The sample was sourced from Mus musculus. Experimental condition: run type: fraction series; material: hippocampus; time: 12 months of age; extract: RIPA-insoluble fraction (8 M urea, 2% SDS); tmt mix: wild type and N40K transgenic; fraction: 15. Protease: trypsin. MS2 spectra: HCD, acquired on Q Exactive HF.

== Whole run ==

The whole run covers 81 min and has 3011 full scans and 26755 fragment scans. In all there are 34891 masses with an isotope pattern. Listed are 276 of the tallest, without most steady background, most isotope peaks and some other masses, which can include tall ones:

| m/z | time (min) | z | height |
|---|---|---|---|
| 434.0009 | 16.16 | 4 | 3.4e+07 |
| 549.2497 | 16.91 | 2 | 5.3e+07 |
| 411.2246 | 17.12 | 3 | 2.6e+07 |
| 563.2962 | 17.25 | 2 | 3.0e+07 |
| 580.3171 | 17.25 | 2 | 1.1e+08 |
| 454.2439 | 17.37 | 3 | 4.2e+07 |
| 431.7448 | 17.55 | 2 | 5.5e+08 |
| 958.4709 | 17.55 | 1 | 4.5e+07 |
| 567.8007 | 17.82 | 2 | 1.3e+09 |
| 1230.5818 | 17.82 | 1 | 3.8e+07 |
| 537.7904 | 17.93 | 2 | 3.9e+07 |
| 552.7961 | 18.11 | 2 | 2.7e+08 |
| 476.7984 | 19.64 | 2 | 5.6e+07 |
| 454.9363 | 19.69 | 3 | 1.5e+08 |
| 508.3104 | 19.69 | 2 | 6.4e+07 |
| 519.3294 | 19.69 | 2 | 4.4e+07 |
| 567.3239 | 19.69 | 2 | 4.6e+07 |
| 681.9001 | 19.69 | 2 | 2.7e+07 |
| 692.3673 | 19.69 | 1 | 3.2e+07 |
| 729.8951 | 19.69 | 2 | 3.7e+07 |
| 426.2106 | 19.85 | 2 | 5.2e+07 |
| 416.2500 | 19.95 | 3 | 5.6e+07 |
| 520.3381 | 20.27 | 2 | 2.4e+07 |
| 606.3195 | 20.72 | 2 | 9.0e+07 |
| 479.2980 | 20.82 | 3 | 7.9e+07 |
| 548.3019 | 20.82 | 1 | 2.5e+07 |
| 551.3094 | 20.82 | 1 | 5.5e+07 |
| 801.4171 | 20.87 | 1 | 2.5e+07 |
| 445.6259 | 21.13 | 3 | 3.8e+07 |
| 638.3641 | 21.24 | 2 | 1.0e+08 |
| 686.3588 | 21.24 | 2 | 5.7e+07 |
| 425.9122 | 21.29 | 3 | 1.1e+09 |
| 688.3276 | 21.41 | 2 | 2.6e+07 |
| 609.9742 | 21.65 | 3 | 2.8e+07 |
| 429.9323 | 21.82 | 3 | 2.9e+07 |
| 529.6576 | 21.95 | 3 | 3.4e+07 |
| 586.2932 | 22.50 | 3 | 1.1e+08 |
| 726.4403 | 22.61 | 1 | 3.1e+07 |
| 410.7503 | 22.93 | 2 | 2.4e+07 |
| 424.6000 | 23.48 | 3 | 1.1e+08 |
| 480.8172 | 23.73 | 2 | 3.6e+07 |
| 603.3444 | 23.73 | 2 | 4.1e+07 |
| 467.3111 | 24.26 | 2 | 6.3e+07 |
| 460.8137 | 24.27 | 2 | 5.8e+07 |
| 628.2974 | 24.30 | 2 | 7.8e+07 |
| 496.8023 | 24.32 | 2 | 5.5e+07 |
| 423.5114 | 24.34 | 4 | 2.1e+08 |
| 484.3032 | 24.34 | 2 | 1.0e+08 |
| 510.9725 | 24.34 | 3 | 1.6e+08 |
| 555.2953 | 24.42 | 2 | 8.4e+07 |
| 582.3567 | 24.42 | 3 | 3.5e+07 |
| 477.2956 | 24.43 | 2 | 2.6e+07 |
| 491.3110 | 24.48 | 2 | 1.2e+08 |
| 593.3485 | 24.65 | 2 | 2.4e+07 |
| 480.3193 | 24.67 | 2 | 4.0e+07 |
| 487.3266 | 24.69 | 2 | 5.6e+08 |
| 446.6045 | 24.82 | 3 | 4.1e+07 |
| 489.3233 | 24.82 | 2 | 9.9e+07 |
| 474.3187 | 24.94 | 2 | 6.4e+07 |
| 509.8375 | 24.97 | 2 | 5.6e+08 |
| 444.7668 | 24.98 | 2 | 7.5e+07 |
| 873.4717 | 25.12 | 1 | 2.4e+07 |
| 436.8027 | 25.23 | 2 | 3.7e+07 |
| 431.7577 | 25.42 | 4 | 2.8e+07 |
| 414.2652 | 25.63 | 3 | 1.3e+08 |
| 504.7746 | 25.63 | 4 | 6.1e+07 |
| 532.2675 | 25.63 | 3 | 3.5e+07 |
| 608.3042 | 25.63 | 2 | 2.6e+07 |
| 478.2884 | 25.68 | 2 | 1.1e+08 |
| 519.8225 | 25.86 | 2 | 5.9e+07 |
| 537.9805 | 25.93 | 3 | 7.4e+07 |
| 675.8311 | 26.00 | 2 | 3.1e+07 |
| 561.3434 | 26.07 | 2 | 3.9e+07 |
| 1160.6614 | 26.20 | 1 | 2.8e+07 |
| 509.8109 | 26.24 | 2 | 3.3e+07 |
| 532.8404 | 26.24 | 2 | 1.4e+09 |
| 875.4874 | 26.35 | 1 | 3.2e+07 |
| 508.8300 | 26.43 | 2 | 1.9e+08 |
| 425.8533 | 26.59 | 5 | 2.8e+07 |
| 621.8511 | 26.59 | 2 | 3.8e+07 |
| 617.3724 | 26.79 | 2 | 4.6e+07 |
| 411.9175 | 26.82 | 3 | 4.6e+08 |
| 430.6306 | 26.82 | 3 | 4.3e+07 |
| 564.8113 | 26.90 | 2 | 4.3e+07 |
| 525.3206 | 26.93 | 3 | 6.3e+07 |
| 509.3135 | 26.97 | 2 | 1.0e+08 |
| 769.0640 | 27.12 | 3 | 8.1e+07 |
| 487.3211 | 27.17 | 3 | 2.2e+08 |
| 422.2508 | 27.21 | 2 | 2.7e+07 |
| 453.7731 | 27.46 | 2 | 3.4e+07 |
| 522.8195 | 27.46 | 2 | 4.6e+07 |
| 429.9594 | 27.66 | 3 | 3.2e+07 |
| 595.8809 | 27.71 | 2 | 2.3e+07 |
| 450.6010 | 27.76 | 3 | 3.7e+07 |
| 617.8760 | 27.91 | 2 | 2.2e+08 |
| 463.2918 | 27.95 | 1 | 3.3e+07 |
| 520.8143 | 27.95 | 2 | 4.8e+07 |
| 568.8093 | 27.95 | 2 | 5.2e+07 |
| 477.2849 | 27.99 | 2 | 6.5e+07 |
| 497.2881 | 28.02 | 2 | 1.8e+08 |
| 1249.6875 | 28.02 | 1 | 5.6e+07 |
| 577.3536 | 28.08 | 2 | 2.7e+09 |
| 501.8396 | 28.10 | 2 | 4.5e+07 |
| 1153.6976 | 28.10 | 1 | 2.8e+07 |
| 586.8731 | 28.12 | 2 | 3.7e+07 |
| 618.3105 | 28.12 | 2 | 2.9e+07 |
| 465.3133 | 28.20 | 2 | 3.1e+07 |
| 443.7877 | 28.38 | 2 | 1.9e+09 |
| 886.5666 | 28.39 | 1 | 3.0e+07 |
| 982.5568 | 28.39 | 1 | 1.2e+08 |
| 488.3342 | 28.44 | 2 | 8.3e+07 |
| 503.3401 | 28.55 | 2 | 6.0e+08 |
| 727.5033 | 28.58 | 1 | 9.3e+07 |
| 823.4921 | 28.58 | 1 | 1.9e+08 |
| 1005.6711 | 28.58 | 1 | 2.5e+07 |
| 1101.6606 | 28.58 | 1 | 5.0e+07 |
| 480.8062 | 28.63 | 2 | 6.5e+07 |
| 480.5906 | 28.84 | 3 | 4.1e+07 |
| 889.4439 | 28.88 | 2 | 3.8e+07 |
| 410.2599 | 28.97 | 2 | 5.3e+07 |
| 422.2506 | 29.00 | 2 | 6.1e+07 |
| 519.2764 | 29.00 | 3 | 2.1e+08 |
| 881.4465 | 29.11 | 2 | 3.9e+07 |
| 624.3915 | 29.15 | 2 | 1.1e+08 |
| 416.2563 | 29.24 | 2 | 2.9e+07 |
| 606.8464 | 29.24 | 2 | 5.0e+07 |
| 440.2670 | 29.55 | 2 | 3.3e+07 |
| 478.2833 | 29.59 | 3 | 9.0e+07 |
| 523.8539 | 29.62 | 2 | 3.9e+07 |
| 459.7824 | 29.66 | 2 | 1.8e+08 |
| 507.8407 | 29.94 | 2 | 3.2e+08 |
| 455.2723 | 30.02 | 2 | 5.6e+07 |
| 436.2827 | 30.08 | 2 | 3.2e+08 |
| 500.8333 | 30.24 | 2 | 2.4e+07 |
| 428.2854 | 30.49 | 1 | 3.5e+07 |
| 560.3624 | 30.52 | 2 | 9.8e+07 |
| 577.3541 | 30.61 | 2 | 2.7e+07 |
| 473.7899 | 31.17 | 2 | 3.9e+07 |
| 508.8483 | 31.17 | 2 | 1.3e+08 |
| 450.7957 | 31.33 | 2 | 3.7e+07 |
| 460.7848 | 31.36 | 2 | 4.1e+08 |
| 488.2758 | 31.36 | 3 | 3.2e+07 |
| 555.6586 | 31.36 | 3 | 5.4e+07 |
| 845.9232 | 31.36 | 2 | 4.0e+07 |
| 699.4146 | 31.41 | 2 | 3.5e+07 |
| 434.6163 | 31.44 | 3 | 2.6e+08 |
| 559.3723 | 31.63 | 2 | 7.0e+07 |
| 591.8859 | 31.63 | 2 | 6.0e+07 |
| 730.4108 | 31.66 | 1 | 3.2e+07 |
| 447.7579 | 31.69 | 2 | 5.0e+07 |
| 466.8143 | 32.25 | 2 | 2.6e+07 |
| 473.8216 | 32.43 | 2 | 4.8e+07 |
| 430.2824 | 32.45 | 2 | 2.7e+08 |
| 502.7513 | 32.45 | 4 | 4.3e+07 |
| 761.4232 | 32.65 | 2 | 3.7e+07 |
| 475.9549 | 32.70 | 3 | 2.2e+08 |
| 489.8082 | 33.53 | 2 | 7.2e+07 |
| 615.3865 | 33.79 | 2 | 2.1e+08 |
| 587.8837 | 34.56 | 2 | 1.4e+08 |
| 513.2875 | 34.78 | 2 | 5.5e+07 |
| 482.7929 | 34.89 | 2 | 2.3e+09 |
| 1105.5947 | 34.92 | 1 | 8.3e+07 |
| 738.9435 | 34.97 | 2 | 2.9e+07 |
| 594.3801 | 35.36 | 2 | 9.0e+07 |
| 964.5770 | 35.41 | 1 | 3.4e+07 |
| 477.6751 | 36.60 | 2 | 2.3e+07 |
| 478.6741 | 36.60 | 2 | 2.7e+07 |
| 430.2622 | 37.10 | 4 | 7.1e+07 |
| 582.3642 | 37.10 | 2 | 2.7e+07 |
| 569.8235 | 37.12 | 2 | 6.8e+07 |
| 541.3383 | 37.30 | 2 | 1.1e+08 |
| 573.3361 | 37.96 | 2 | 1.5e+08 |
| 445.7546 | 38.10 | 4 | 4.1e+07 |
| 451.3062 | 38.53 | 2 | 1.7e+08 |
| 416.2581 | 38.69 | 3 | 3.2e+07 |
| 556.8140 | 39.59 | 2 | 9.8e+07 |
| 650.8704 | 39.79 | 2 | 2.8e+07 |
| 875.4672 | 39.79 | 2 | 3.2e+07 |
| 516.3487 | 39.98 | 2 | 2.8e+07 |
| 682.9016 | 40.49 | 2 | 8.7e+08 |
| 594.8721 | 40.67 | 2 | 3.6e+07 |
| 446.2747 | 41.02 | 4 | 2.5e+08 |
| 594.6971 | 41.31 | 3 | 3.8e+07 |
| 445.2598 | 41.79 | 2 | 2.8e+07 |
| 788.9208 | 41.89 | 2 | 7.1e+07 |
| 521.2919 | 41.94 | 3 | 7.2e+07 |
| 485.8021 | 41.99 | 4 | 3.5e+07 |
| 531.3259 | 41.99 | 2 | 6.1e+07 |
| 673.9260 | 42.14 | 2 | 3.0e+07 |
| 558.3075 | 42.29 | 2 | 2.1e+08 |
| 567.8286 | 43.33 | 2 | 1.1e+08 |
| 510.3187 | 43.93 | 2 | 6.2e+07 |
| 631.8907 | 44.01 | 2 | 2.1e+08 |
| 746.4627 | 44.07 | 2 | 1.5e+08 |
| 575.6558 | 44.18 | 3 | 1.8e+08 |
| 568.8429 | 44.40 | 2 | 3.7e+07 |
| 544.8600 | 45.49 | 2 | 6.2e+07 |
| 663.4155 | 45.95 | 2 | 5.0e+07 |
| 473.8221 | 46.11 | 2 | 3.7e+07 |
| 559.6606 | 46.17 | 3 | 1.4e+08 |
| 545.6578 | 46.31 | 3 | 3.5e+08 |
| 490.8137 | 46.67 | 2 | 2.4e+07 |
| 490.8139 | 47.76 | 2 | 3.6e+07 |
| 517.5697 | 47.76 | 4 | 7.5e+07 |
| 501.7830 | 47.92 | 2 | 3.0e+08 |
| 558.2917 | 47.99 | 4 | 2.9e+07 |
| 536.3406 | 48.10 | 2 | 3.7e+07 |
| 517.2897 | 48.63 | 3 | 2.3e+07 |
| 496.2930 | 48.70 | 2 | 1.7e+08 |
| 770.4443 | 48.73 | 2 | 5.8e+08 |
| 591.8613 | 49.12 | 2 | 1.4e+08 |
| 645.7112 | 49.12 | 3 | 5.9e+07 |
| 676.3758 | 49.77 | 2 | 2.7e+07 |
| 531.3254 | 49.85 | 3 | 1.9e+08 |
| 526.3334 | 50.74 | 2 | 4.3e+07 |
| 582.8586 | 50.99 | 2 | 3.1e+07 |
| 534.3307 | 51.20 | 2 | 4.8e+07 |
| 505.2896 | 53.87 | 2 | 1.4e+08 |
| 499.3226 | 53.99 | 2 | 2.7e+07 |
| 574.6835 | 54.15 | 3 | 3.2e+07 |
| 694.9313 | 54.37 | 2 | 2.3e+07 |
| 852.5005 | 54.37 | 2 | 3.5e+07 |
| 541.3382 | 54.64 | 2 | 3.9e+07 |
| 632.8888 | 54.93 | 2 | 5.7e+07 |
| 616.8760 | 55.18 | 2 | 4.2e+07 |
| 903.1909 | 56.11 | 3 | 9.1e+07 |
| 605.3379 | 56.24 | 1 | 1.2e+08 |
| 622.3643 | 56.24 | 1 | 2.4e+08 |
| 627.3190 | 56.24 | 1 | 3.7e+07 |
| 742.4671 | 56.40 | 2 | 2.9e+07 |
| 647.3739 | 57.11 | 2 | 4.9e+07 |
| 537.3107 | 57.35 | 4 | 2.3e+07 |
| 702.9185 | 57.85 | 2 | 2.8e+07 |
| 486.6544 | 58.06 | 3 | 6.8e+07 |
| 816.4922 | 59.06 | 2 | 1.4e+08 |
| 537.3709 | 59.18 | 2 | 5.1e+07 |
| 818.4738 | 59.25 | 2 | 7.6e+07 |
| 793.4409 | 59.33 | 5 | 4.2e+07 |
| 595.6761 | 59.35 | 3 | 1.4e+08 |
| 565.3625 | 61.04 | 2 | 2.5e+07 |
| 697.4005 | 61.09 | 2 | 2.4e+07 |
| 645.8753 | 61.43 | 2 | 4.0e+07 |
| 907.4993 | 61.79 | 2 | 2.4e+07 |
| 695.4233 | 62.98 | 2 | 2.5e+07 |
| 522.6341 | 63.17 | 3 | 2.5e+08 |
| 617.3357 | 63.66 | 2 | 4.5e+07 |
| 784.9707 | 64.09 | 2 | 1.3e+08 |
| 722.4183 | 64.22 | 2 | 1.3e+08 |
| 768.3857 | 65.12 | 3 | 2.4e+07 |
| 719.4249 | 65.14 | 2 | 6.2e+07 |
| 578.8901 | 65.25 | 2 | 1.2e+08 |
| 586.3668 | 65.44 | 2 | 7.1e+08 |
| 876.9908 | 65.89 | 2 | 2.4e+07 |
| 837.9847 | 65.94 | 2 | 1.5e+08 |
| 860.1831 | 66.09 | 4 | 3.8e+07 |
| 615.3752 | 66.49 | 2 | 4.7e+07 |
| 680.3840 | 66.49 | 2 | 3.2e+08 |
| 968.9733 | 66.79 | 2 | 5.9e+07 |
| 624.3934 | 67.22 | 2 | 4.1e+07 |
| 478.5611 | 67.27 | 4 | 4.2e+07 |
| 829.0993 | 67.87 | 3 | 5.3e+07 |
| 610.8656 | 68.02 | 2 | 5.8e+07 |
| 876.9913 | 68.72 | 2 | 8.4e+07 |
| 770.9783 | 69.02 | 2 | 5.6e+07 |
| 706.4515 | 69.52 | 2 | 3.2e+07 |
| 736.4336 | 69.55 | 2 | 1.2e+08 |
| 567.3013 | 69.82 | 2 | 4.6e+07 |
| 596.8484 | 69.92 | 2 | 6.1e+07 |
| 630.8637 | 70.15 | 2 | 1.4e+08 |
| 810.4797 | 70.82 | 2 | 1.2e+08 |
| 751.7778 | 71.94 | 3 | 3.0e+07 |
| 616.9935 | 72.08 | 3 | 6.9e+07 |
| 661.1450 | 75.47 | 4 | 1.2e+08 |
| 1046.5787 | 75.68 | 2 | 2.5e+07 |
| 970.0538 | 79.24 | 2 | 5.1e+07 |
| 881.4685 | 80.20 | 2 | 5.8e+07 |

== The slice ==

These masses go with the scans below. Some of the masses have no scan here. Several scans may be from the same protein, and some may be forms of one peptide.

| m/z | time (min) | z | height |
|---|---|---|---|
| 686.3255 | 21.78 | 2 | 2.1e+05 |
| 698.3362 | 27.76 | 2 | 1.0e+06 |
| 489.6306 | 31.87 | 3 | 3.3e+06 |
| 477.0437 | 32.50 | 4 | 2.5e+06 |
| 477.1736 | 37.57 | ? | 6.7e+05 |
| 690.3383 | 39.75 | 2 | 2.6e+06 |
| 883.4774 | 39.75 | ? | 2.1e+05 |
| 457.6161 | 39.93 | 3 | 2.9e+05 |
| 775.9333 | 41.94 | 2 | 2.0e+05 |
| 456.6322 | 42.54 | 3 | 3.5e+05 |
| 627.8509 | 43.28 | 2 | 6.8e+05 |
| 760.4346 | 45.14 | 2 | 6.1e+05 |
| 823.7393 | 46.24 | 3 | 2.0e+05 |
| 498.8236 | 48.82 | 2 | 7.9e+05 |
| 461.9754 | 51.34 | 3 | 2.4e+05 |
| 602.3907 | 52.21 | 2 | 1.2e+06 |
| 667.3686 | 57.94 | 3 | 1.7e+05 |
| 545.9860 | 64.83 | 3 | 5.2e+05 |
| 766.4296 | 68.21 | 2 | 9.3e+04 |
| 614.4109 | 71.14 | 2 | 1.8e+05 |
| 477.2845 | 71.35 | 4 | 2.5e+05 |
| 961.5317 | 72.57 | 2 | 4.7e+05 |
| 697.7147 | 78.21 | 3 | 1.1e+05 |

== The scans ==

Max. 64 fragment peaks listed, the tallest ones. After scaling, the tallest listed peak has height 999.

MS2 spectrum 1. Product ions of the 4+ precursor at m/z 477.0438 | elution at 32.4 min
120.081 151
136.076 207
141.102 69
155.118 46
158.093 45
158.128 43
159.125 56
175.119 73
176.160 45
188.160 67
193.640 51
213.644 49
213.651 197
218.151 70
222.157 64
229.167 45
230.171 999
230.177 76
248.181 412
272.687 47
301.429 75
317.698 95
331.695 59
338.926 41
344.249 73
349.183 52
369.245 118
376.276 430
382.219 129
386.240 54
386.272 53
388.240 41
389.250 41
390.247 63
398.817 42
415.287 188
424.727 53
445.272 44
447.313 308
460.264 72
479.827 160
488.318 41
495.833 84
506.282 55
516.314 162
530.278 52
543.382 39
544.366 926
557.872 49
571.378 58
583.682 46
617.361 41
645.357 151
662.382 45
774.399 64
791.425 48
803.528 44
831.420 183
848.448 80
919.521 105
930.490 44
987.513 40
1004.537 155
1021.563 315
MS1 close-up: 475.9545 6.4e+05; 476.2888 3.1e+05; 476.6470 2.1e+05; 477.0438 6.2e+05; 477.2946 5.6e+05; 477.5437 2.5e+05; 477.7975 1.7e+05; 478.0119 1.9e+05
Top candidate: (+229.16)-RFEEGVGK(+229.16)PAK(+229.16) (confident, 99%)
From: Exocyst complex component 8 (Exoc8, Q6PGF7)
Peak identities: 376.276 y1 | 447.313 y2 | 544.366 y3 | 272.687 y3++ | 479.827 y5++ | 557.872 y7++ | 386.272 b1 | 193.640 b1++ | 662.382 b3 | 331.695 b3++ | 791.425 b4 | 848.448 b5 | 424.727 b5++ | 1004.537 b7 | 516.314 b2-NH3 | 645.357 b3-NH3 | 774.399 b4-NH3 | 831.420 b5-NH3 | 930.490 b6-NH3 | 987.513 b7-NH3 | 415.287 int. GK(+229.16) | 571.378 int. GVGK(+229.16) | 120.081 immonium F | 230.171 tag ion

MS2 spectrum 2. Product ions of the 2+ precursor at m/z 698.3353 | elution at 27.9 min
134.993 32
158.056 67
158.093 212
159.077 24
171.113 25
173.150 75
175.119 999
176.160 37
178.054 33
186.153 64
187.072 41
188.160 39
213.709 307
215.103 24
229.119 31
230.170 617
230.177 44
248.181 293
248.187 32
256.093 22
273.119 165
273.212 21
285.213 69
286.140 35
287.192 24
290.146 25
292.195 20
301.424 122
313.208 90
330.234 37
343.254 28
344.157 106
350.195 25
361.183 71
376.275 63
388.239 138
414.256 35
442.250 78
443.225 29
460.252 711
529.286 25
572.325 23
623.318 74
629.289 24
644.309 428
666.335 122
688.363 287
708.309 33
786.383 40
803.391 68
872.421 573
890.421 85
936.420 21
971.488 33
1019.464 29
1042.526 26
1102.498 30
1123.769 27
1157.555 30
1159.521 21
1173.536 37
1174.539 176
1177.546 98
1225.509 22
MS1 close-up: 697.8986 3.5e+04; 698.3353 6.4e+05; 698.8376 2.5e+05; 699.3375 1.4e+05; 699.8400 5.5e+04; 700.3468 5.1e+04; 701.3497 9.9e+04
Top candidate: (+229.16)-M(+15.99)ESDLDVADR (confident, 99%)
From: Synaptosomal-associated protein 47 (Snap47, Q8R570)
Peak identities: 175.119 y1 | 290.146 y2 | 361.183 y3 | 460.252 y4 | 688.363 y6 | 803.391 y7 | 890.421 y8 | 1019.464 y9 | 708.309 b4 | 936.420 b6 | 158.093 y1-NH3 | 273.119 y2-NH3 | 344.157 y3-NH3 | 443.225 y4-NH3 | 442.250 b2-CH4SO | 529.286 b3-CH4SO | 644.309 b4-CH4SO | 872.421 b6-CH4SO | 971.488 b7-CH4SO | 1042.526 b8-CH4SO | 1157.555 b9-CH4SO | 666.335 prec-CH4SO++ | 159.077 int. AD-CO | 171.113 int. VA | 187.072 int. AD | 215.103 int. DV | 229.119 int. DL | 286.140 int. DVA | 230.170 tag ion

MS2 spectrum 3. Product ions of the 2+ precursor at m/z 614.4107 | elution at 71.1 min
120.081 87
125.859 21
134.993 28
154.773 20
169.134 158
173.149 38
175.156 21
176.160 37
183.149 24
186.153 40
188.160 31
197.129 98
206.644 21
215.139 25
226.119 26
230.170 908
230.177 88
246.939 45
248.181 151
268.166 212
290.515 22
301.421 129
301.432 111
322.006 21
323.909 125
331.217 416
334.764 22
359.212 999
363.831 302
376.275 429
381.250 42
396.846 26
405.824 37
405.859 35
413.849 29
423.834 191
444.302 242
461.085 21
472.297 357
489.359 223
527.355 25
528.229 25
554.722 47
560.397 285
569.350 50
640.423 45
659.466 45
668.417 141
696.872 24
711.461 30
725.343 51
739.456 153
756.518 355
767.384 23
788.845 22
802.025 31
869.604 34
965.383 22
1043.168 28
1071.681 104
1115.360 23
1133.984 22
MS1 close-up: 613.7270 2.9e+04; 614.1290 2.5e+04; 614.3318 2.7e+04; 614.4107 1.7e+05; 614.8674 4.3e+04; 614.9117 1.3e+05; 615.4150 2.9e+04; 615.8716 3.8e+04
Top candidate: (+229.16)-EIPVAIK(+229.16) (possible, 50%) / (+229.16)-ELPVAIK(+229.16) (possible, 50%)
From: Ephrin type-A receptor 5 (Epha5, Q60629) (or a close relative)
Peak identities (best match): 376.275 y1 | 489.359 y2 | 560.397 y3 | 659.466 y4 | 756.518 y5 | 869.604 y6 | 359.212 b1 | 472.297 b2 | 569.350 b3 | 668.417 b4 | 739.456 b5 | 331.217 a1 | 444.302 a2 | 640.423 a4 | 711.461 a5 | 169.134 int. PV-CO | 197.129 int. PV | 268.166 int. PVA | 381.250 int. IPVA | 230.170 tag ion

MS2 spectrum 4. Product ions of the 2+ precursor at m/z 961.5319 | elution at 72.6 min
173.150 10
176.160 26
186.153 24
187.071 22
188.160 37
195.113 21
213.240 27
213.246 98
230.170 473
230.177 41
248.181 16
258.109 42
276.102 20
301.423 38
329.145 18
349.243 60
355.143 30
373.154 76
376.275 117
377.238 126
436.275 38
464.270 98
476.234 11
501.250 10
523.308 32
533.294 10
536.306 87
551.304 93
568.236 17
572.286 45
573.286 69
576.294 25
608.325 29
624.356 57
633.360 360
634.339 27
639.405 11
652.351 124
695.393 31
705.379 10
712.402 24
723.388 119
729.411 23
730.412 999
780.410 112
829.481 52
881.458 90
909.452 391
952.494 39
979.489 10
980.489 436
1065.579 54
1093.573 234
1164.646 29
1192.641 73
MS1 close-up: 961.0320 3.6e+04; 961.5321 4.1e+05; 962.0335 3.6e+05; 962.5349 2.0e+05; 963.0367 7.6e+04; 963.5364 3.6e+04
Top candidate: (+229.16)-FSSTAGEALVPPC(+57.02)K(+229.16) (confident, 99%)
From: Interleukin-33 (Il33, Q8BVZ5)
Peak identities: 376.275 y1 | 536.306 y2 | 633.360 y3 | 730.412 y4 | 829.481 y5 | 377.238 b1 | 464.270 b2 | 551.304 b3 | 652.351 b4 | 723.388 b5 | 780.410 b6 | 909.452 b7 | 980.489 b8 | 1093.573 b9 | 1192.641 b10 | 712.402 y4-H2O | 533.294 b3-H2O | 634.339 b4-H2O | 705.379 b5-H2O | 349.243 a1 | 436.275 a2 | 523.308 a3 | 624.356 a4 | 695.393 a5 | 881.458 a7 | 952.494 a8 | 1065.579 a9 | 1164.646 a10 | 187.071 int. GE | 195.113 int. PP | 258.109 int. AGE | 329.145 int. AGEA | 355.143 int. PPC(+57.02) | 230.170 tag ion

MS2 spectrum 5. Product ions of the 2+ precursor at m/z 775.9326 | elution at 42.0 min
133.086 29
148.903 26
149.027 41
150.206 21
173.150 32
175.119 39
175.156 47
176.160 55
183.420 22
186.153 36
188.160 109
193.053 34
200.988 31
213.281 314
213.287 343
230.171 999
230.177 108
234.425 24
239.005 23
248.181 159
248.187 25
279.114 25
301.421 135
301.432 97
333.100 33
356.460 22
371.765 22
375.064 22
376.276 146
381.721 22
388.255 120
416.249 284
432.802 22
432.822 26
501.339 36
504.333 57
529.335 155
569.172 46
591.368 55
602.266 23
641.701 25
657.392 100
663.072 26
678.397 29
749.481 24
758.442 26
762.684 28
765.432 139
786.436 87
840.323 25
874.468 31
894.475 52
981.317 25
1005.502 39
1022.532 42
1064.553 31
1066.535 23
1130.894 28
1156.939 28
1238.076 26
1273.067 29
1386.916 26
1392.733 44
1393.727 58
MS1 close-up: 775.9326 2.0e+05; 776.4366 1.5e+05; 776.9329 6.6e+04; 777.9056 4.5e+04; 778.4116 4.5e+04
Top candidate: (+229.16)-WIQESSSQK(+229.16) (confident, 99%)
From: Reelin (Reln, Q60841)
Peak identities: 376.276 y1 | 504.333 y2 | 591.368 y3 | 678.397 y4 | 765.432 y5 | 894.475 y6 | 1022.532 y7 | 416.249 b1 | 529.335 b2 | 657.392 b3 | 786.436 b4 | 1005.502 y7-NH3 | 388.255 a1 | 501.339 a2 | 758.442 a4 | 230.171 tag ion

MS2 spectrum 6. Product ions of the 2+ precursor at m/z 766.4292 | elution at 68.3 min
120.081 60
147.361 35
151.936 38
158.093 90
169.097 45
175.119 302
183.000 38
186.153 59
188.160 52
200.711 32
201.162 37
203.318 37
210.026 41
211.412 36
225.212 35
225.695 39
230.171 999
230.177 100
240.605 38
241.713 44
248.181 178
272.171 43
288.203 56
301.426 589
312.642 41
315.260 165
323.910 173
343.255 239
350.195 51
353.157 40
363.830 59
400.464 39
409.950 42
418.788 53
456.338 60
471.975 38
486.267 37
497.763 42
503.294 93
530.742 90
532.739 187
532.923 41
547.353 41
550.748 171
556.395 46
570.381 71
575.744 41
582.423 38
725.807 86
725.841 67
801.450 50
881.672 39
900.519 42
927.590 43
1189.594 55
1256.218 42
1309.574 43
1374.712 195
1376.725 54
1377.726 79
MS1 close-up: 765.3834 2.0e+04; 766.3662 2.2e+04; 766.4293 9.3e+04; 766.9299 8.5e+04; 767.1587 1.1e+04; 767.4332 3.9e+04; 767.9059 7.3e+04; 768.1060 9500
Top candidate: (+229.16)-LINAC(+57.02)VENTLR (confident, 99%)
From: Phospholipid-transporting ATPase ABCA3 (Abca3, Q8R420)
Peak identities: 175.119 y1 | 288.203 y2 | 503.294 y4 | 1189.594 y10 | 343.255 b1 | 456.338 b2 | 570.381 b3 | 801.450 b5 | 900.519 b6 | 158.093 y1-NH3 | 486.267 y4-NH3 | 315.260 a1 | 230.171 tag ion

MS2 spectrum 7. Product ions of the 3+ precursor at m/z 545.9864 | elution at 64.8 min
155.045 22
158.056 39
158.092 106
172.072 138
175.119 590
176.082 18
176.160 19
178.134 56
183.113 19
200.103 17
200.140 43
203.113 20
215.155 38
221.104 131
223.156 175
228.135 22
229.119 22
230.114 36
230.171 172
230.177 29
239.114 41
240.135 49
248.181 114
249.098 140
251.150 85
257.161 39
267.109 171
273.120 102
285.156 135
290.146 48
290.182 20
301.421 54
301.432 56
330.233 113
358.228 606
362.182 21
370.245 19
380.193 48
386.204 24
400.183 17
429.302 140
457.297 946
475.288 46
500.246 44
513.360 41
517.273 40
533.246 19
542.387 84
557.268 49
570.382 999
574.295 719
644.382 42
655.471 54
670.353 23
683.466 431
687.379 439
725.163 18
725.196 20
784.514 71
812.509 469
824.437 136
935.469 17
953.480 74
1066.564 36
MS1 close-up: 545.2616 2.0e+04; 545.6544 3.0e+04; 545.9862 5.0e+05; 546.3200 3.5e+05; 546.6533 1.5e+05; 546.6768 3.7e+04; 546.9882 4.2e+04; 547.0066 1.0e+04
Top candidate: (+229.16)-QVLIEHIGNLDR (confident, 99%)
From: Clathrin heavy chain 1 (Cltc, Q68FD5)
Peak identities: 175.119 y1 | 290.146 y2 | 517.273 y4 | 574.295 y5 | 687.379 y6 | 824.437 y7 | 953.480 y8 | 1066.564 y9 | 358.228 b1 | 457.297 b2 | 570.382 b3 | 683.466 b4 | 812.509 b5 | 475.288 b6++ | 158.092 y1-NH3 | 273.120 y2-NH3 | 386.204 y3-NH3 | 500.246 y4-NH3 | 557.268 y5-NH3 | 670.353 y6-NH3 | 935.469 y8-H2O | 330.233 a1 | 429.302 a2 | 542.387 a3 | 655.471 a4 | 784.514 a5 | 172.072 int. GN | 200.140 int. NL-CO | 223.156 int. HI-CO | 228.135 int. NL | 229.119 int. LD | 239.114 int. EH-CO | 249.098 int. EH-H2O | 251.150 int. HI | 267.109 int. EH | 285.156 int. IGN | 362.182 int. IEH-H2O | 380.193 int. IEH | 400.183 int. GNLD | 230.171 tag ion

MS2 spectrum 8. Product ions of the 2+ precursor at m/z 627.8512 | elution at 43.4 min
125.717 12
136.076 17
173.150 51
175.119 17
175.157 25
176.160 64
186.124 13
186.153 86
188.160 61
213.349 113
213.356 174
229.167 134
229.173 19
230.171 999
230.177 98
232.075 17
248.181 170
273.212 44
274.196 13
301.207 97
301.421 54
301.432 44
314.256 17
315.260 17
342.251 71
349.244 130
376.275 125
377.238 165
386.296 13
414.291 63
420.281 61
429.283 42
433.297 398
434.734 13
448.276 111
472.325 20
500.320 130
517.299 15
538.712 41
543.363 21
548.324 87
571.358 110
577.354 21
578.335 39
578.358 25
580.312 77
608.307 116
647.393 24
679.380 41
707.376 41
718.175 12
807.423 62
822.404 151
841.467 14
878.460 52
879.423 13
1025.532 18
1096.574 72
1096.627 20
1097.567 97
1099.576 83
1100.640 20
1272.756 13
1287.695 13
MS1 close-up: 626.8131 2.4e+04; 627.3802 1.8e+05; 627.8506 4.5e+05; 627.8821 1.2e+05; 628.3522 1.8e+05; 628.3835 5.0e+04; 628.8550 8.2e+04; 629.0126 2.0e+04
Top candidate: (+229.16)-FAC(+57.02)VDGK(+229.16) (confident, 99%)
From: Clathrin heavy chain 1 (Cltc, Q68FD5)
Peak identities: 376.275 y1 | 433.297 y2 | 548.324 y3 | 647.393 y4 | 807.423 y5 | 878.460 y6 | 377.238 b1 | 448.276 b2 | 608.307 b3 | 707.376 b4 | 822.404 b5 | 879.423 b6 | 349.244 a1 | 420.281 a2 | 580.312 a3 | 679.380 a4 | 230.171 tag ion

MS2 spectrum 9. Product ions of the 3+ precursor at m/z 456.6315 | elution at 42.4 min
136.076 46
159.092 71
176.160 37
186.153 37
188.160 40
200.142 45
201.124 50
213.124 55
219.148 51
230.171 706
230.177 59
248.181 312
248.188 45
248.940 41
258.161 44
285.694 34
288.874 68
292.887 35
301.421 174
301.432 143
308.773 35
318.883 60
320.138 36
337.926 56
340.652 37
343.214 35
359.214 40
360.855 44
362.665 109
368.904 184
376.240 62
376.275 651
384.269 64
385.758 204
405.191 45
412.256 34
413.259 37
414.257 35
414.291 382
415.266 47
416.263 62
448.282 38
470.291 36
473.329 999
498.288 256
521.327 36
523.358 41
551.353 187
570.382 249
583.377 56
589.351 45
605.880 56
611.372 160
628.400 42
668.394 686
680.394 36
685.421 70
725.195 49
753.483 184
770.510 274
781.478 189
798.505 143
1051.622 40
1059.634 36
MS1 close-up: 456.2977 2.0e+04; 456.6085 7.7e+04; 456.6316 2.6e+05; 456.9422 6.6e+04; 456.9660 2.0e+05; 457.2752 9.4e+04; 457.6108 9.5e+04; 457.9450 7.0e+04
Top candidate: (+229.16)-ERLGLPPK(+229.16) (confident, 99%)
From: Eukaryotic translation initiation factor 4E (Eif4e, P63073)
Peak identities: 376.275 y1 | 473.329 y2 | 570.382 y3 | 285.694 y3++ | 359.214 b1 | 258.161 b2++ | 628.400 b3 | 685.421 b4 | 343.214 b4++ | 798.505 b5 | 448.282 b6++ | 498.288 b2-NH3 | 611.372 b3-NH3 | 668.394 b4-NH3 | 781.478 b5-NH3 | 770.510 a5 | 230.171 tag ion

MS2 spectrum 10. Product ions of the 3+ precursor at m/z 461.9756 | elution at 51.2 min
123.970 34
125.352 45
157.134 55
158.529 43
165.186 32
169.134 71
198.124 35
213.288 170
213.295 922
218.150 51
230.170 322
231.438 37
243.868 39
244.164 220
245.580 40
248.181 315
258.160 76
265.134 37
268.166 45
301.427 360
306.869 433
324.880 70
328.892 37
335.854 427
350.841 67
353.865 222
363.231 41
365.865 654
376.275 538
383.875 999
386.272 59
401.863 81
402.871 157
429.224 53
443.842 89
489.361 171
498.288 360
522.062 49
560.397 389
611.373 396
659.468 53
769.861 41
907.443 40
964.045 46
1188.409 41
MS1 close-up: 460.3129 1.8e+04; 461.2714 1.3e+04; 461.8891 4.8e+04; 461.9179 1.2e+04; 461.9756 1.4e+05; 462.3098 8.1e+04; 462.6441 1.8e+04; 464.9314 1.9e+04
Top candidate: (+229.16)-REIPVAIK(+229.16) (possible, 50%) / (+229.16)-RELPVAIK(+229.16) (possible, 50%)
From: Ephrin type-A receptor 5 (Epha5, Q60629) (or a close relative)
Peak identities (best match): 376.275 y1 | 489.361 y2 | 560.397 y3 | 659.468 y4 | 386.272 b1 | 258.160 b2++ | 363.231 b4++ | 498.288 b2-NH3 | 611.373 b3-NH3 | 268.166 int. PVA | 230.170 tag ion

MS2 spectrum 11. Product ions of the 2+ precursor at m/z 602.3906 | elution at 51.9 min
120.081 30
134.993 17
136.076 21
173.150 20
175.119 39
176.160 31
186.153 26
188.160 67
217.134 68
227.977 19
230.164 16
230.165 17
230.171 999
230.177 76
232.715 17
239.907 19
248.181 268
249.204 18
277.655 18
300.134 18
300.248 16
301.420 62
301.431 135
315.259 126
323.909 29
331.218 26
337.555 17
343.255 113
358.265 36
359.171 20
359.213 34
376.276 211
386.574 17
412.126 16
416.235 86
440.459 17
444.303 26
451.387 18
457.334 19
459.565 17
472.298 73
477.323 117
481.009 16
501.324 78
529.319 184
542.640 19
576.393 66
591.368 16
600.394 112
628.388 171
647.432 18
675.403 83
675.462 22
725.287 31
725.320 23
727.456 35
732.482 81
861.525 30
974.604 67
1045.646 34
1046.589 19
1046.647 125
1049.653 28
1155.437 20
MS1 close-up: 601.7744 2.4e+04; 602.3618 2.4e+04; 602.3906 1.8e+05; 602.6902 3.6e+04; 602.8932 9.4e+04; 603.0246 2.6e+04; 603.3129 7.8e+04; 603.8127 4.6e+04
Top candidate: (+229.16)-LEGVVTK(+229.16) (confident, 99%)
From: Ephrin type-A receptor 5 (Epha5, Q60629) (or a close relative)
Peak identities: 376.276 y1 | 477.323 y2 | 576.393 y3 | 675.462 y4 | 732.482 y5 | 861.525 y6 | 343.255 b1 | 472.298 b2 | 529.319 b3 | 628.388 b4 | 727.456 b5 | 358.265 y1-H2O | 315.259 a1 | 444.303 a2 | 501.324 a3 | 600.394 a4 | 230.171 tag ion

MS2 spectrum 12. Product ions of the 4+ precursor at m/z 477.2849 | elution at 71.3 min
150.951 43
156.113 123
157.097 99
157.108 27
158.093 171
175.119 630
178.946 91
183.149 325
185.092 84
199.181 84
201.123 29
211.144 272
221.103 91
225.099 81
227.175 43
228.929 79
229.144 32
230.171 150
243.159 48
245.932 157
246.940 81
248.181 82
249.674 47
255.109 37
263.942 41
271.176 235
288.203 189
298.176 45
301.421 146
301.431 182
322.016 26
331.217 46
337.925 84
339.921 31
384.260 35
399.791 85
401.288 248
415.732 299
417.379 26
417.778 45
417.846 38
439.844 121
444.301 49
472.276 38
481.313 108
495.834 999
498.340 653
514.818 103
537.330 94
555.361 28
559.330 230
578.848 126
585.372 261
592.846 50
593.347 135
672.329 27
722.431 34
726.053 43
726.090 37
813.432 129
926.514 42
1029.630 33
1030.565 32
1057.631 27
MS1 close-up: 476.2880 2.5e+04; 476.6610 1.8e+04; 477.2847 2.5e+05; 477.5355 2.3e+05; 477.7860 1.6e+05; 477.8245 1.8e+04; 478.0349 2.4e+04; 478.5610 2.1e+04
Top candidate: (+229.16)-TLDRDLLQHSPLLR (confident, 99%)
From: Leucine-rich repeat and transmembrane domain-containing protein 2 (Lrtm2, Q8BGX3)
Peak identities: 175.119 y1 | 288.203 y2 | 401.288 y3 | 498.340 y4 | 249.674 y4++ | 585.372 y5 | 722.431 y6 | 331.217 b1 | 444.301 b2 | 559.330 b3 | 415.732 b5++ | 472.276 b6++ | 592.846 b8++ | 157.108 y1-H2O | 158.093 y1-NH3 | 271.176 y2-NH3 | 384.260 y3-NH3 | 481.313 y4-NH3 | 813.432 b5-NH3 | 926.514 b6-NH3 | 157.097 int. SP-CO | 183.149 int. PL-CO | 185.092 int. SP | 199.181 int. LL-CO | 211.144 int. PL | 225.099 int. HS | 227.175 int. LL | 298.176 int. SPL | 230.171 tag ion

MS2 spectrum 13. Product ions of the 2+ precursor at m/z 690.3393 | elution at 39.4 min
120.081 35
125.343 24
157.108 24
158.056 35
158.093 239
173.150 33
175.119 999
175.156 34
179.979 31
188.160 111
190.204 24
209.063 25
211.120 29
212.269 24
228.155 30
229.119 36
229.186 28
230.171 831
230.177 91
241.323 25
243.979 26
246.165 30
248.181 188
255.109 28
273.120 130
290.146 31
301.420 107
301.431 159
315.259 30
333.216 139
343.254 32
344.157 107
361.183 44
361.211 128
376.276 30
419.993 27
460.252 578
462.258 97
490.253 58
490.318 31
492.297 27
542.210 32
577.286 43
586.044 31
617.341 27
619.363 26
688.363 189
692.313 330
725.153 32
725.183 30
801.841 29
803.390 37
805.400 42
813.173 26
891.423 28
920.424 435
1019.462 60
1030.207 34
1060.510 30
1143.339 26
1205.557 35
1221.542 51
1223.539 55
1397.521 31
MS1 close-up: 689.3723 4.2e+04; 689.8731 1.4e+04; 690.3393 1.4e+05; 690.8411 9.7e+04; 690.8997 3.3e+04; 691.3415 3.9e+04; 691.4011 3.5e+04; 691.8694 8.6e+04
Relative to scan 2, this peptide measures about 15.99 Da lighter. Recurring here: scan 2's y1, y2, y3, y4, y6, y7 and y9. Moved by the same mass: scan 2's b4 to 692.313, b6 to 920.424.
Top candidate: (+229.16)-MESDLDVADR (confident, 99%)
From: Synaptosomal-associated protein 47 (Snap47, Q8R570)
Peak identities: 175.119 y1 | 290.146 y2 | 361.183 y3 | 460.252 y4 | 688.363 y6 | 803.390 y7 | 1019.462 y9 | 361.211 b1 | 490.253 b2 | 577.286 b3 | 692.313 b4 | 805.400 b5 | 920.424 b6 | 1205.557 b9 | 157.108 y1-H2O | 158.093 y1-NH3 | 273.120 y2-NH3 | 344.157 y3-NH3 | 333.216 a1 | 462.258 a2 | 229.119 int. DL | 230.171 tag ion

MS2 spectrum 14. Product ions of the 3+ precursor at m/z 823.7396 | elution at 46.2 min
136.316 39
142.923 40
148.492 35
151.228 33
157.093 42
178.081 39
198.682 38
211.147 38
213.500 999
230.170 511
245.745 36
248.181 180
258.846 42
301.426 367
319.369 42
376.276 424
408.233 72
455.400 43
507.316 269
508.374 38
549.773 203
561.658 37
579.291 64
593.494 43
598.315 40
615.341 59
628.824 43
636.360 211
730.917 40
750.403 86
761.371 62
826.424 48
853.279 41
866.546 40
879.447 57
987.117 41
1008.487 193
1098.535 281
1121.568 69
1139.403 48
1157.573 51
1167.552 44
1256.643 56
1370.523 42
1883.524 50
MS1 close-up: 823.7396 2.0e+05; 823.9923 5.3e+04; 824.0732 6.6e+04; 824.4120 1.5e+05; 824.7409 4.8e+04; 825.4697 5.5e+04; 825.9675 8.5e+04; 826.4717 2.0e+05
Top candidate: (+229.16)-NRDVEM(+15.99)GN(+0.98)SVIEENEMK(+229.16) (likely, 80%) / (+229.16)-NRDVEM(+15.99)GNSVIEENEMK(+229.16) isolated at M+1 (unlikely, 5%)
From: Excitatory amino acid transporter 1 (Slc1a3, P56564)
Peak identities (best match): 376.276 y1 | 507.316 y2 | 636.360 y3 | 750.403 y4 | 879.447 y5 | 1008.487 y6 | 1121.568 y7 | 615.341 b3 | 598.315 b3-NH3 | 826.424 b5-NH3 | 1098.535 b8-CH4SO | 230.170 tag ion

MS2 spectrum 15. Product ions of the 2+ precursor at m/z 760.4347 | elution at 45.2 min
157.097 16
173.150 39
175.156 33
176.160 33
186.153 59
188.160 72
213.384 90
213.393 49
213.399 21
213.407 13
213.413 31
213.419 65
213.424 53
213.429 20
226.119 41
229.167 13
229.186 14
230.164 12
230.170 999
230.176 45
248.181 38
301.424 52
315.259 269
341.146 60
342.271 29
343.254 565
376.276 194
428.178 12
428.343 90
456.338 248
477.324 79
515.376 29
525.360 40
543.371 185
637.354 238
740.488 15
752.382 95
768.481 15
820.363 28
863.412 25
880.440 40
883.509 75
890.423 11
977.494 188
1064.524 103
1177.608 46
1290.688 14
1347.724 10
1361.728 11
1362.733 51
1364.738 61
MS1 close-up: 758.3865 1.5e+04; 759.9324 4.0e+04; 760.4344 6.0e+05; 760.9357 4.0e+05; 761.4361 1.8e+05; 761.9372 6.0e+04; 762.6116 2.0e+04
Top candidate: no confident match

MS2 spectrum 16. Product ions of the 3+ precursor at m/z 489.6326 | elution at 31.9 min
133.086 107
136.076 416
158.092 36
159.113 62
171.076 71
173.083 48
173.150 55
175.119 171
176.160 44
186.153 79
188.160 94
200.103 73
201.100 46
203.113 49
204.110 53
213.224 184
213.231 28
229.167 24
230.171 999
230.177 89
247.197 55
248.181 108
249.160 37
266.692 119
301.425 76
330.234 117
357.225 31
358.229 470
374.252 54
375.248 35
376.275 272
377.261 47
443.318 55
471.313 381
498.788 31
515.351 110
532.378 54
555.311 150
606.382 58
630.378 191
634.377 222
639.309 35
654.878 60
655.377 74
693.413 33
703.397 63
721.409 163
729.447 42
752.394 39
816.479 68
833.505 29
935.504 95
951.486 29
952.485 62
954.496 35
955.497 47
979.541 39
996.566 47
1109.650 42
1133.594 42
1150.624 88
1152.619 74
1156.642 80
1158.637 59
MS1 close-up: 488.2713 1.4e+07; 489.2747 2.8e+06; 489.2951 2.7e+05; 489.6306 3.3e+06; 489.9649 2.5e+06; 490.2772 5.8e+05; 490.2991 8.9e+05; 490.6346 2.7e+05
Top candidate: (+229.16)-QLYSVDRK(+229.16) (confident, 99%)
From: Clathrin heavy chain 1 (Cltc, Q68FD5)
Peak identities: 376.275 y1 | 532.378 y2 | 266.692 y2++ | 833.505 y5 | 996.566 y6 | 498.788 y6++ | 1109.650 y7 | 358.229 b1 | 471.313 b2 | 634.377 b3 | 721.409 b4 | 935.504 b6 | 515.351 y2-NH3 | 630.378 y3-NH3 | 729.447 y4-NH3 | 816.479 y5-NH3 | 979.541 y6-NH3 | 703.397 b4-H2O | 330.234 a1 | 443.318 a2 | 606.382 a3 | 693.413 a4 | 136.076 immonium Y | 230.171 tag ion

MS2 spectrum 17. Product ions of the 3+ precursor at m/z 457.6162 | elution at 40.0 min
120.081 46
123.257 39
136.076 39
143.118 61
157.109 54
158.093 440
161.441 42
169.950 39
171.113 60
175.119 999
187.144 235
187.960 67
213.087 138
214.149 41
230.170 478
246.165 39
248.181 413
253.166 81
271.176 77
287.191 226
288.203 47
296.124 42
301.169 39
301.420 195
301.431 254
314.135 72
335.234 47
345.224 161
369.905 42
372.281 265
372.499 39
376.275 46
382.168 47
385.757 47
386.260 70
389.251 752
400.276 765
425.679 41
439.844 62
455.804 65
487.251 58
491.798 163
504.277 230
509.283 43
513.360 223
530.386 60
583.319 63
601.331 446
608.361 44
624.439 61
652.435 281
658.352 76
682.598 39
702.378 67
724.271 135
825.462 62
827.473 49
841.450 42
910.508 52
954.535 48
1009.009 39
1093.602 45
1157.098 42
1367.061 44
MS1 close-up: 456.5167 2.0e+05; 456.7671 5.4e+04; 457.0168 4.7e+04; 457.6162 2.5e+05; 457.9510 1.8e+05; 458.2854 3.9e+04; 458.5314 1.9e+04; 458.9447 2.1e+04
Top candidate: (+229.16)-GILRTPDTIR (confident, 99%)
From: Clathrin heavy chain 1 (Cltc, Q68FD5)
Peak identities: 175.119 y1 | 288.203 y2 | 389.251 y3 | 504.277 y4 | 601.331 y5 | 301.169 y5++ | 702.378 y6 | 287.191 b1 | 400.276 b2 | 513.360 b3 | 335.234 b4++ | 385.757 b5++ | 491.798 b7++ | 157.109 y1-H2O | 158.093 y1-NH3 | 271.176 y2-NH3 | 487.251 y4-NH3 | 583.319 y5-H2O | 841.450 y7-NH3 | 954.535 y8-NH3 | 652.435 b4-NH3 | 372.281 a2 | 213.087 int. PD | 296.124 int. TPD-H2O | 314.135 int. TPD | 230.170 tag ion

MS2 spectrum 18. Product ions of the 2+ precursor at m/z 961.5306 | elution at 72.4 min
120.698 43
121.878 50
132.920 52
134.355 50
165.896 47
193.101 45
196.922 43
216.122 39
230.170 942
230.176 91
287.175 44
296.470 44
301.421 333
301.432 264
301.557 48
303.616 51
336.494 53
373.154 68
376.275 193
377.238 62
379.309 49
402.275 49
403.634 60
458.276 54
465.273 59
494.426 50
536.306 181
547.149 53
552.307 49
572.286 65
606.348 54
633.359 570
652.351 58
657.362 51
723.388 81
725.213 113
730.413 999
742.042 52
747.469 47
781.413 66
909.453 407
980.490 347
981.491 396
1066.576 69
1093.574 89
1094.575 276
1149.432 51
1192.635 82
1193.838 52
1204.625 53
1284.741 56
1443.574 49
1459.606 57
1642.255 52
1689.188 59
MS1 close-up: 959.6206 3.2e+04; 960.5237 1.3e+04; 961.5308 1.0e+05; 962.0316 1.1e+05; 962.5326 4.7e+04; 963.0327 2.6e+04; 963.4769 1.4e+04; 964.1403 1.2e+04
Same precursor as scan 4 and at about the same time. Shared peaks include scan 4's b7, b8, b9, b10, y1, y2, y3 and y4.
Top candidate: (+229.16)-FSSTAGEALVPPC(+57.02)K(+229.16) (confident, 99%)
From: Interleukin-33 (Il33, Q8BVZ5)
Peak identities: 376.275 y1 | 536.306 y2 | 633.359 y3 | 730.413 y4 | 377.238 b1 | 652.351 b4 | 723.388 b5 | 909.453 b7 | 980.490 b8 | 1093.574 b9 | 1192.635 b10 | 230.170 tag ion | 981.491 b8 iso1

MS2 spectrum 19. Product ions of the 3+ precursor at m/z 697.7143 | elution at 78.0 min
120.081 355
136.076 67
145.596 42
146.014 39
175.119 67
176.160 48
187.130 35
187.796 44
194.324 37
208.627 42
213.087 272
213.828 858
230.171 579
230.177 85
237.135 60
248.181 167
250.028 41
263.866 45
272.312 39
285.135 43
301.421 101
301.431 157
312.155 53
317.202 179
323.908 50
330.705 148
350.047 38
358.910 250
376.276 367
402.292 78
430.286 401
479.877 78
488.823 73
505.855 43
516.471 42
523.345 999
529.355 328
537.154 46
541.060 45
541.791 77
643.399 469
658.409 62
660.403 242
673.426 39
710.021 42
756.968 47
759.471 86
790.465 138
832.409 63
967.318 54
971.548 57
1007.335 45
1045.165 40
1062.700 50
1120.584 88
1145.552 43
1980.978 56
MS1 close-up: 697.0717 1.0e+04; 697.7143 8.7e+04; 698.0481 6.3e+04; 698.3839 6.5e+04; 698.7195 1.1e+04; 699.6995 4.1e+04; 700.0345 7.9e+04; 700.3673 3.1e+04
Top candidate: (+229.16)-SIVNFSQDPDVHFK(+229.16) (confident, 99%)
From: Clathrin heavy chain 1 (Cltc, Q68FD5)
Peak identities: 376.276 y1 | 523.345 y2 | 660.403 y3 | 330.705 y3++ | 759.471 y4 | 971.548 y6 | 317.202 b1 | 430.286 b2 | 529.355 b3 | 643.399 b4 | 790.465 b5 | 1120.584 b8 | 402.292 a2 | 213.087 int. DP | 237.135 int. VH | 285.135 int. HF | 312.155 int. PDV | 120.081 immonium F | 230.171 tag ion

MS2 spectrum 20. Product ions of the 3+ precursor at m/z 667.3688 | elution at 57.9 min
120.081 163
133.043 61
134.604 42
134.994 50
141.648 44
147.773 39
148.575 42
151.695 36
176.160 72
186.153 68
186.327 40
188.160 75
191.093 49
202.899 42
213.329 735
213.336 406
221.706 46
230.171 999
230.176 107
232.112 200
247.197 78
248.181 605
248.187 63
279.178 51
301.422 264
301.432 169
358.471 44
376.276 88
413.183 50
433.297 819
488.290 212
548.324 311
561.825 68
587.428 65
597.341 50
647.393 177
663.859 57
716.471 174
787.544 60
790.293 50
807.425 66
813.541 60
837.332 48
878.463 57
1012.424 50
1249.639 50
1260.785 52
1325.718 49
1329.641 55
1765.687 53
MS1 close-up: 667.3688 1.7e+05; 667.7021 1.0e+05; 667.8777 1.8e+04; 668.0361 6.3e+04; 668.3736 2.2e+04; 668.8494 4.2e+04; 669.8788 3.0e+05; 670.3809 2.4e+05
Against scan 8, the neutral mass is about 745.40 Da heavier. Recurring here: scan 8's y1, y2, y3, y4, y5 and y6.
Top candidate: (+229.16)-K(+229.16)EVC(+57.02)FAC(+57.02)VDGK(+229.16) (confident, 99%)
From: Clathrin heavy chain 1 (Cltc, Q68FD5)
Peak identities: 376.276 y1 | 433.297 y2 | 548.324 y3 | 647.393 y4 | 807.425 y5 | 878.463 y6 | 587.428 b1 | 716.471 b2 | 488.290 b4++ | 561.825 b5++ | 597.341 b6++ | 787.544 a3 | 120.081 immonium F | 133.043 immonium C(cam) | 230.171 tag ion

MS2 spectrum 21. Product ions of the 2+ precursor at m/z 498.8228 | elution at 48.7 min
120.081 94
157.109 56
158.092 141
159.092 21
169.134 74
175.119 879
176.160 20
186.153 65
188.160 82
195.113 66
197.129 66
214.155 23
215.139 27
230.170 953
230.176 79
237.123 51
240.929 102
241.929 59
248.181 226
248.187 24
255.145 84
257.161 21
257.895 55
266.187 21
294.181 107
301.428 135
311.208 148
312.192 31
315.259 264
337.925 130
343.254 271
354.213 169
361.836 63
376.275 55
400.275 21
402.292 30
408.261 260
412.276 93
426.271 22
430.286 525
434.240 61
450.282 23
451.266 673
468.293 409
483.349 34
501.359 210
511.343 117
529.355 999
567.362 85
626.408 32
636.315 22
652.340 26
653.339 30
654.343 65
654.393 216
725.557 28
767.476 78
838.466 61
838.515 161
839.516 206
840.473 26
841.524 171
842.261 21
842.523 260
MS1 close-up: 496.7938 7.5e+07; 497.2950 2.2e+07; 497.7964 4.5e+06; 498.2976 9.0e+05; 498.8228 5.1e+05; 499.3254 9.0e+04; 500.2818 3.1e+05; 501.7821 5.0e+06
Top candidate: (+229.16)-ISVPPVR (confident, 98%)
From: Dihydropyrimidinase-related protein 4 (Dpysl4, O35098)
Peak identities: 175.119 y1 | 468.293 y4 | 567.362 y5 | 654.393 y6 | 343.254 b1 | 430.286 b2 | 529.355 b3 | 626.408 b4 | 157.109 y1-H2O | 158.092 y1-NH3 | 257.161 y2-NH3 | 354.213 y3-NH3 | 450.282 y4-H2O | 451.266 y4-NH3 | 412.276 b2-H2O | 511.343 b3-H2O | 315.259 a1 | 402.292 a2 | 501.359 a3 | 169.134 int. VP-CO | 195.113 int. PP | 197.129 int. VP | 294.181 int. VPP | 230.170 tag ion

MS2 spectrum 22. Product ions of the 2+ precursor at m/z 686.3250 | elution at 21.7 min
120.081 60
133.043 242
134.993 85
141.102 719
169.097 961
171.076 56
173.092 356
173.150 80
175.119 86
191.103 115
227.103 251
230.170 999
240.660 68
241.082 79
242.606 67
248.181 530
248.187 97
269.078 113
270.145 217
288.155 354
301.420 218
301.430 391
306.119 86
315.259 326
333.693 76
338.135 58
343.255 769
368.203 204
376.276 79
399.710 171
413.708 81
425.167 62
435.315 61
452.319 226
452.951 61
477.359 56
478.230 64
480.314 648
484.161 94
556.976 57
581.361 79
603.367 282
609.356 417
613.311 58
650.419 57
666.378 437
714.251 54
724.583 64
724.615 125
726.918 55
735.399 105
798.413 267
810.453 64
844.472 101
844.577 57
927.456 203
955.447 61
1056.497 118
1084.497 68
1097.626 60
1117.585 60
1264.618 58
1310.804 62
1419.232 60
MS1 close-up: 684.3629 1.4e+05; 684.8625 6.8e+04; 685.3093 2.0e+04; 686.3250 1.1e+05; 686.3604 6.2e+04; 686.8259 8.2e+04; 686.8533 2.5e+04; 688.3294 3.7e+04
Top candidate: (+229.16)-IHEGC(+57.02)EEPAT (confident, 99%)
From: Clathrin heavy chain 1 (Cltc, Q68FD5)
Peak identities: 191.103 y2 | 288.155 y3 | 343.255 b1 | 480.314 b2 | 609.356 b3 | 666.378 b4 | 413.708 b5++ | 955.447 b6 | 478.230 b6++ | 1084.497 b7 | 173.092 y2-H2O | 270.145 y3-H2O | 315.259 a1 | 452.319 a2 | 581.361 a3 | 927.456 a6 | 1056.497 a7 | 484.161 int. HEGC(+57.02) | 133.043 immonium C(cam) | 230.170 tag ion

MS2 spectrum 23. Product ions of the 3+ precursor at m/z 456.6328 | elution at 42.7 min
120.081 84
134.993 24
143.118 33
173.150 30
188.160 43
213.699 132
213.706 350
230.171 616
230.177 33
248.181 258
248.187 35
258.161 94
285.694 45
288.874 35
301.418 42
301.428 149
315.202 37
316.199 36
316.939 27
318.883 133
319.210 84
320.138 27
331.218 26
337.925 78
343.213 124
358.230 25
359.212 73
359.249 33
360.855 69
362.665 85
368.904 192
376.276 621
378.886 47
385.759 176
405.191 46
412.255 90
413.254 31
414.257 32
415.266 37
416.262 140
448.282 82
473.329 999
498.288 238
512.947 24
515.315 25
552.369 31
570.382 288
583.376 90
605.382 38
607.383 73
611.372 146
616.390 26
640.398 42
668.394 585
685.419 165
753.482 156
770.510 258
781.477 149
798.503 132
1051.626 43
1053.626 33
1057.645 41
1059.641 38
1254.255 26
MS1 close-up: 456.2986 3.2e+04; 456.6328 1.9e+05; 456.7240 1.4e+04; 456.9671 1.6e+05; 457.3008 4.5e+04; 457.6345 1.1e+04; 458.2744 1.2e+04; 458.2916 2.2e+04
The same precursor as scan 9 and at about the same time. The peaks in common include that scan's b4, b4++, b5, b6++, y1, y2, y3 and y3++.
Top candidate: (+229.16)-ERLGLPPK(+229.16) (confident, 99%)
From: Eukaryotic translation initiation factor 4E (Eif4e, P63073)
Peak identities: 376.276 y1 | 473.329 y2 | 570.382 y3 | 285.694 y3++ | 359.212 b1 | 515.315 b2 | 258.161 b2++ | 685.419 b4 | 343.213 b4++ | 798.503 b5 | 448.282 b6++ | 359.249 y1-NH3 | 552.369 y3-H2O | 498.288 b2-NH3 | 611.372 b3-NH3 | 668.394 b4-NH3 | 781.477 b5-NH3 | 331.218 a1 | 770.510 a5 | 230.171 tag ion

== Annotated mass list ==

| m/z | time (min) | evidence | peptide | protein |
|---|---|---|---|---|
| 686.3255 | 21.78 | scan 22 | (+229.16)-IHEGC(+57.02)EEPAT | Cltc |
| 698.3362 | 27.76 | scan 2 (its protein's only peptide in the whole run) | (+229.16)-M(+15.99)ESDLDVADR | Snap47 (rests on one peptide) |
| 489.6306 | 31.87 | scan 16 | (+229.16)-QLYSVDRK(+229.16) | Cltc |
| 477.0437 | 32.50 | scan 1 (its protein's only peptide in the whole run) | (+229.16)-RFEEGVGK(+229.16)PAK(+229.16) | Exoc8 (rests on one peptide) |
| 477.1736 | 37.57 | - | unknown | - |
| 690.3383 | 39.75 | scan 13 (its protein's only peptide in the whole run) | (+229.16)-MESDLDVADR | Snap47 (rests on one peptide) |
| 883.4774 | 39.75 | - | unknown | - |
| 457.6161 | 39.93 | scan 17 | (+229.16)-GILRTPDTIR | Cltc |
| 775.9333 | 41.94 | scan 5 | (+229.16)-WIQESSSQK(+229.16) | Reln |
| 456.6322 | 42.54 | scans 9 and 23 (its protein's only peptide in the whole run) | (+229.16)-ERLGLPPK(+229.16) | Eif4e (rests on one peptide) |
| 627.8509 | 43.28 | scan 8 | (+229.16)-FAC(+57.02)VDGK(+229.16) | Cltc |
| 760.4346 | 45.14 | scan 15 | unknown | - |
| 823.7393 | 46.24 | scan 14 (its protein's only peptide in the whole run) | (+229.16)-NRDVEM(+15.99)GN(+0.98)SVIEENEMK(+229.16) (uncertain) | Slc1a3 (rests on one peptide) |
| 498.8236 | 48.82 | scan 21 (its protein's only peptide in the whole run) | (+229.16)-ISVPPVR | Dpysl4 (rests on one peptide) |
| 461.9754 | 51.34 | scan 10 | (+229.16)-REIPVAIK(+229.16) (I or L uncertain) | Epha5 (or a close relative) |
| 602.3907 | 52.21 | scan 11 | (+229.16)-LEGVVTK(+229.16) | Epha5 (or a close relative) |
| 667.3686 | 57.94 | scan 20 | (+229.16)-K(+229.16)EVC(+57.02)FAC(+57.02)VDGK(+229.16) | Cltc |
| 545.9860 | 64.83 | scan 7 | (+229.16)-QVLIEHIGNLDR | Cltc |
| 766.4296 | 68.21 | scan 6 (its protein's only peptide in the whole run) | (+229.16)-LINAC(+57.02)VENTLR | Abca3 (rests on one peptide) |
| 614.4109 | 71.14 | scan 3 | (+229.16)-EIPVAIK(+229.16) (I or L uncertain) | Epha5 (or a close relative) |
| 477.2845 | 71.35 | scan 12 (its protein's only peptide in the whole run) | (+229.16)-TLDRDLLQHSPLLR | Lrtm2 (rests on one peptide) |
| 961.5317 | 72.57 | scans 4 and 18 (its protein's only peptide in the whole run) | (+229.16)-FSSTAGEALVPPC(+57.02)K(+229.16) | Il33 (rests on one peptide) |
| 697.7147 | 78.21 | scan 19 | (+229.16)-SIVNFSQDPDVHFK(+229.16) | Cltc |

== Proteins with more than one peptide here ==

- Scans 3, 10 and 11: 3 peptides of Ephrin type-A receptor 5 (Epha5, Q60629). These scans cover residues 539-546 and 578-584 of its 876 residues. Each could also come from a close relative.
- Scans 7, 8, 16, 17, 19, 20 and 22: 7 peptides of Clathrin heavy chain 1 (Cltc, Q68FD5). These scans cover residues 182-189, 390-399, 717-730, 866-875, 1083-1094 and 1254-1264 of its 1675 residues.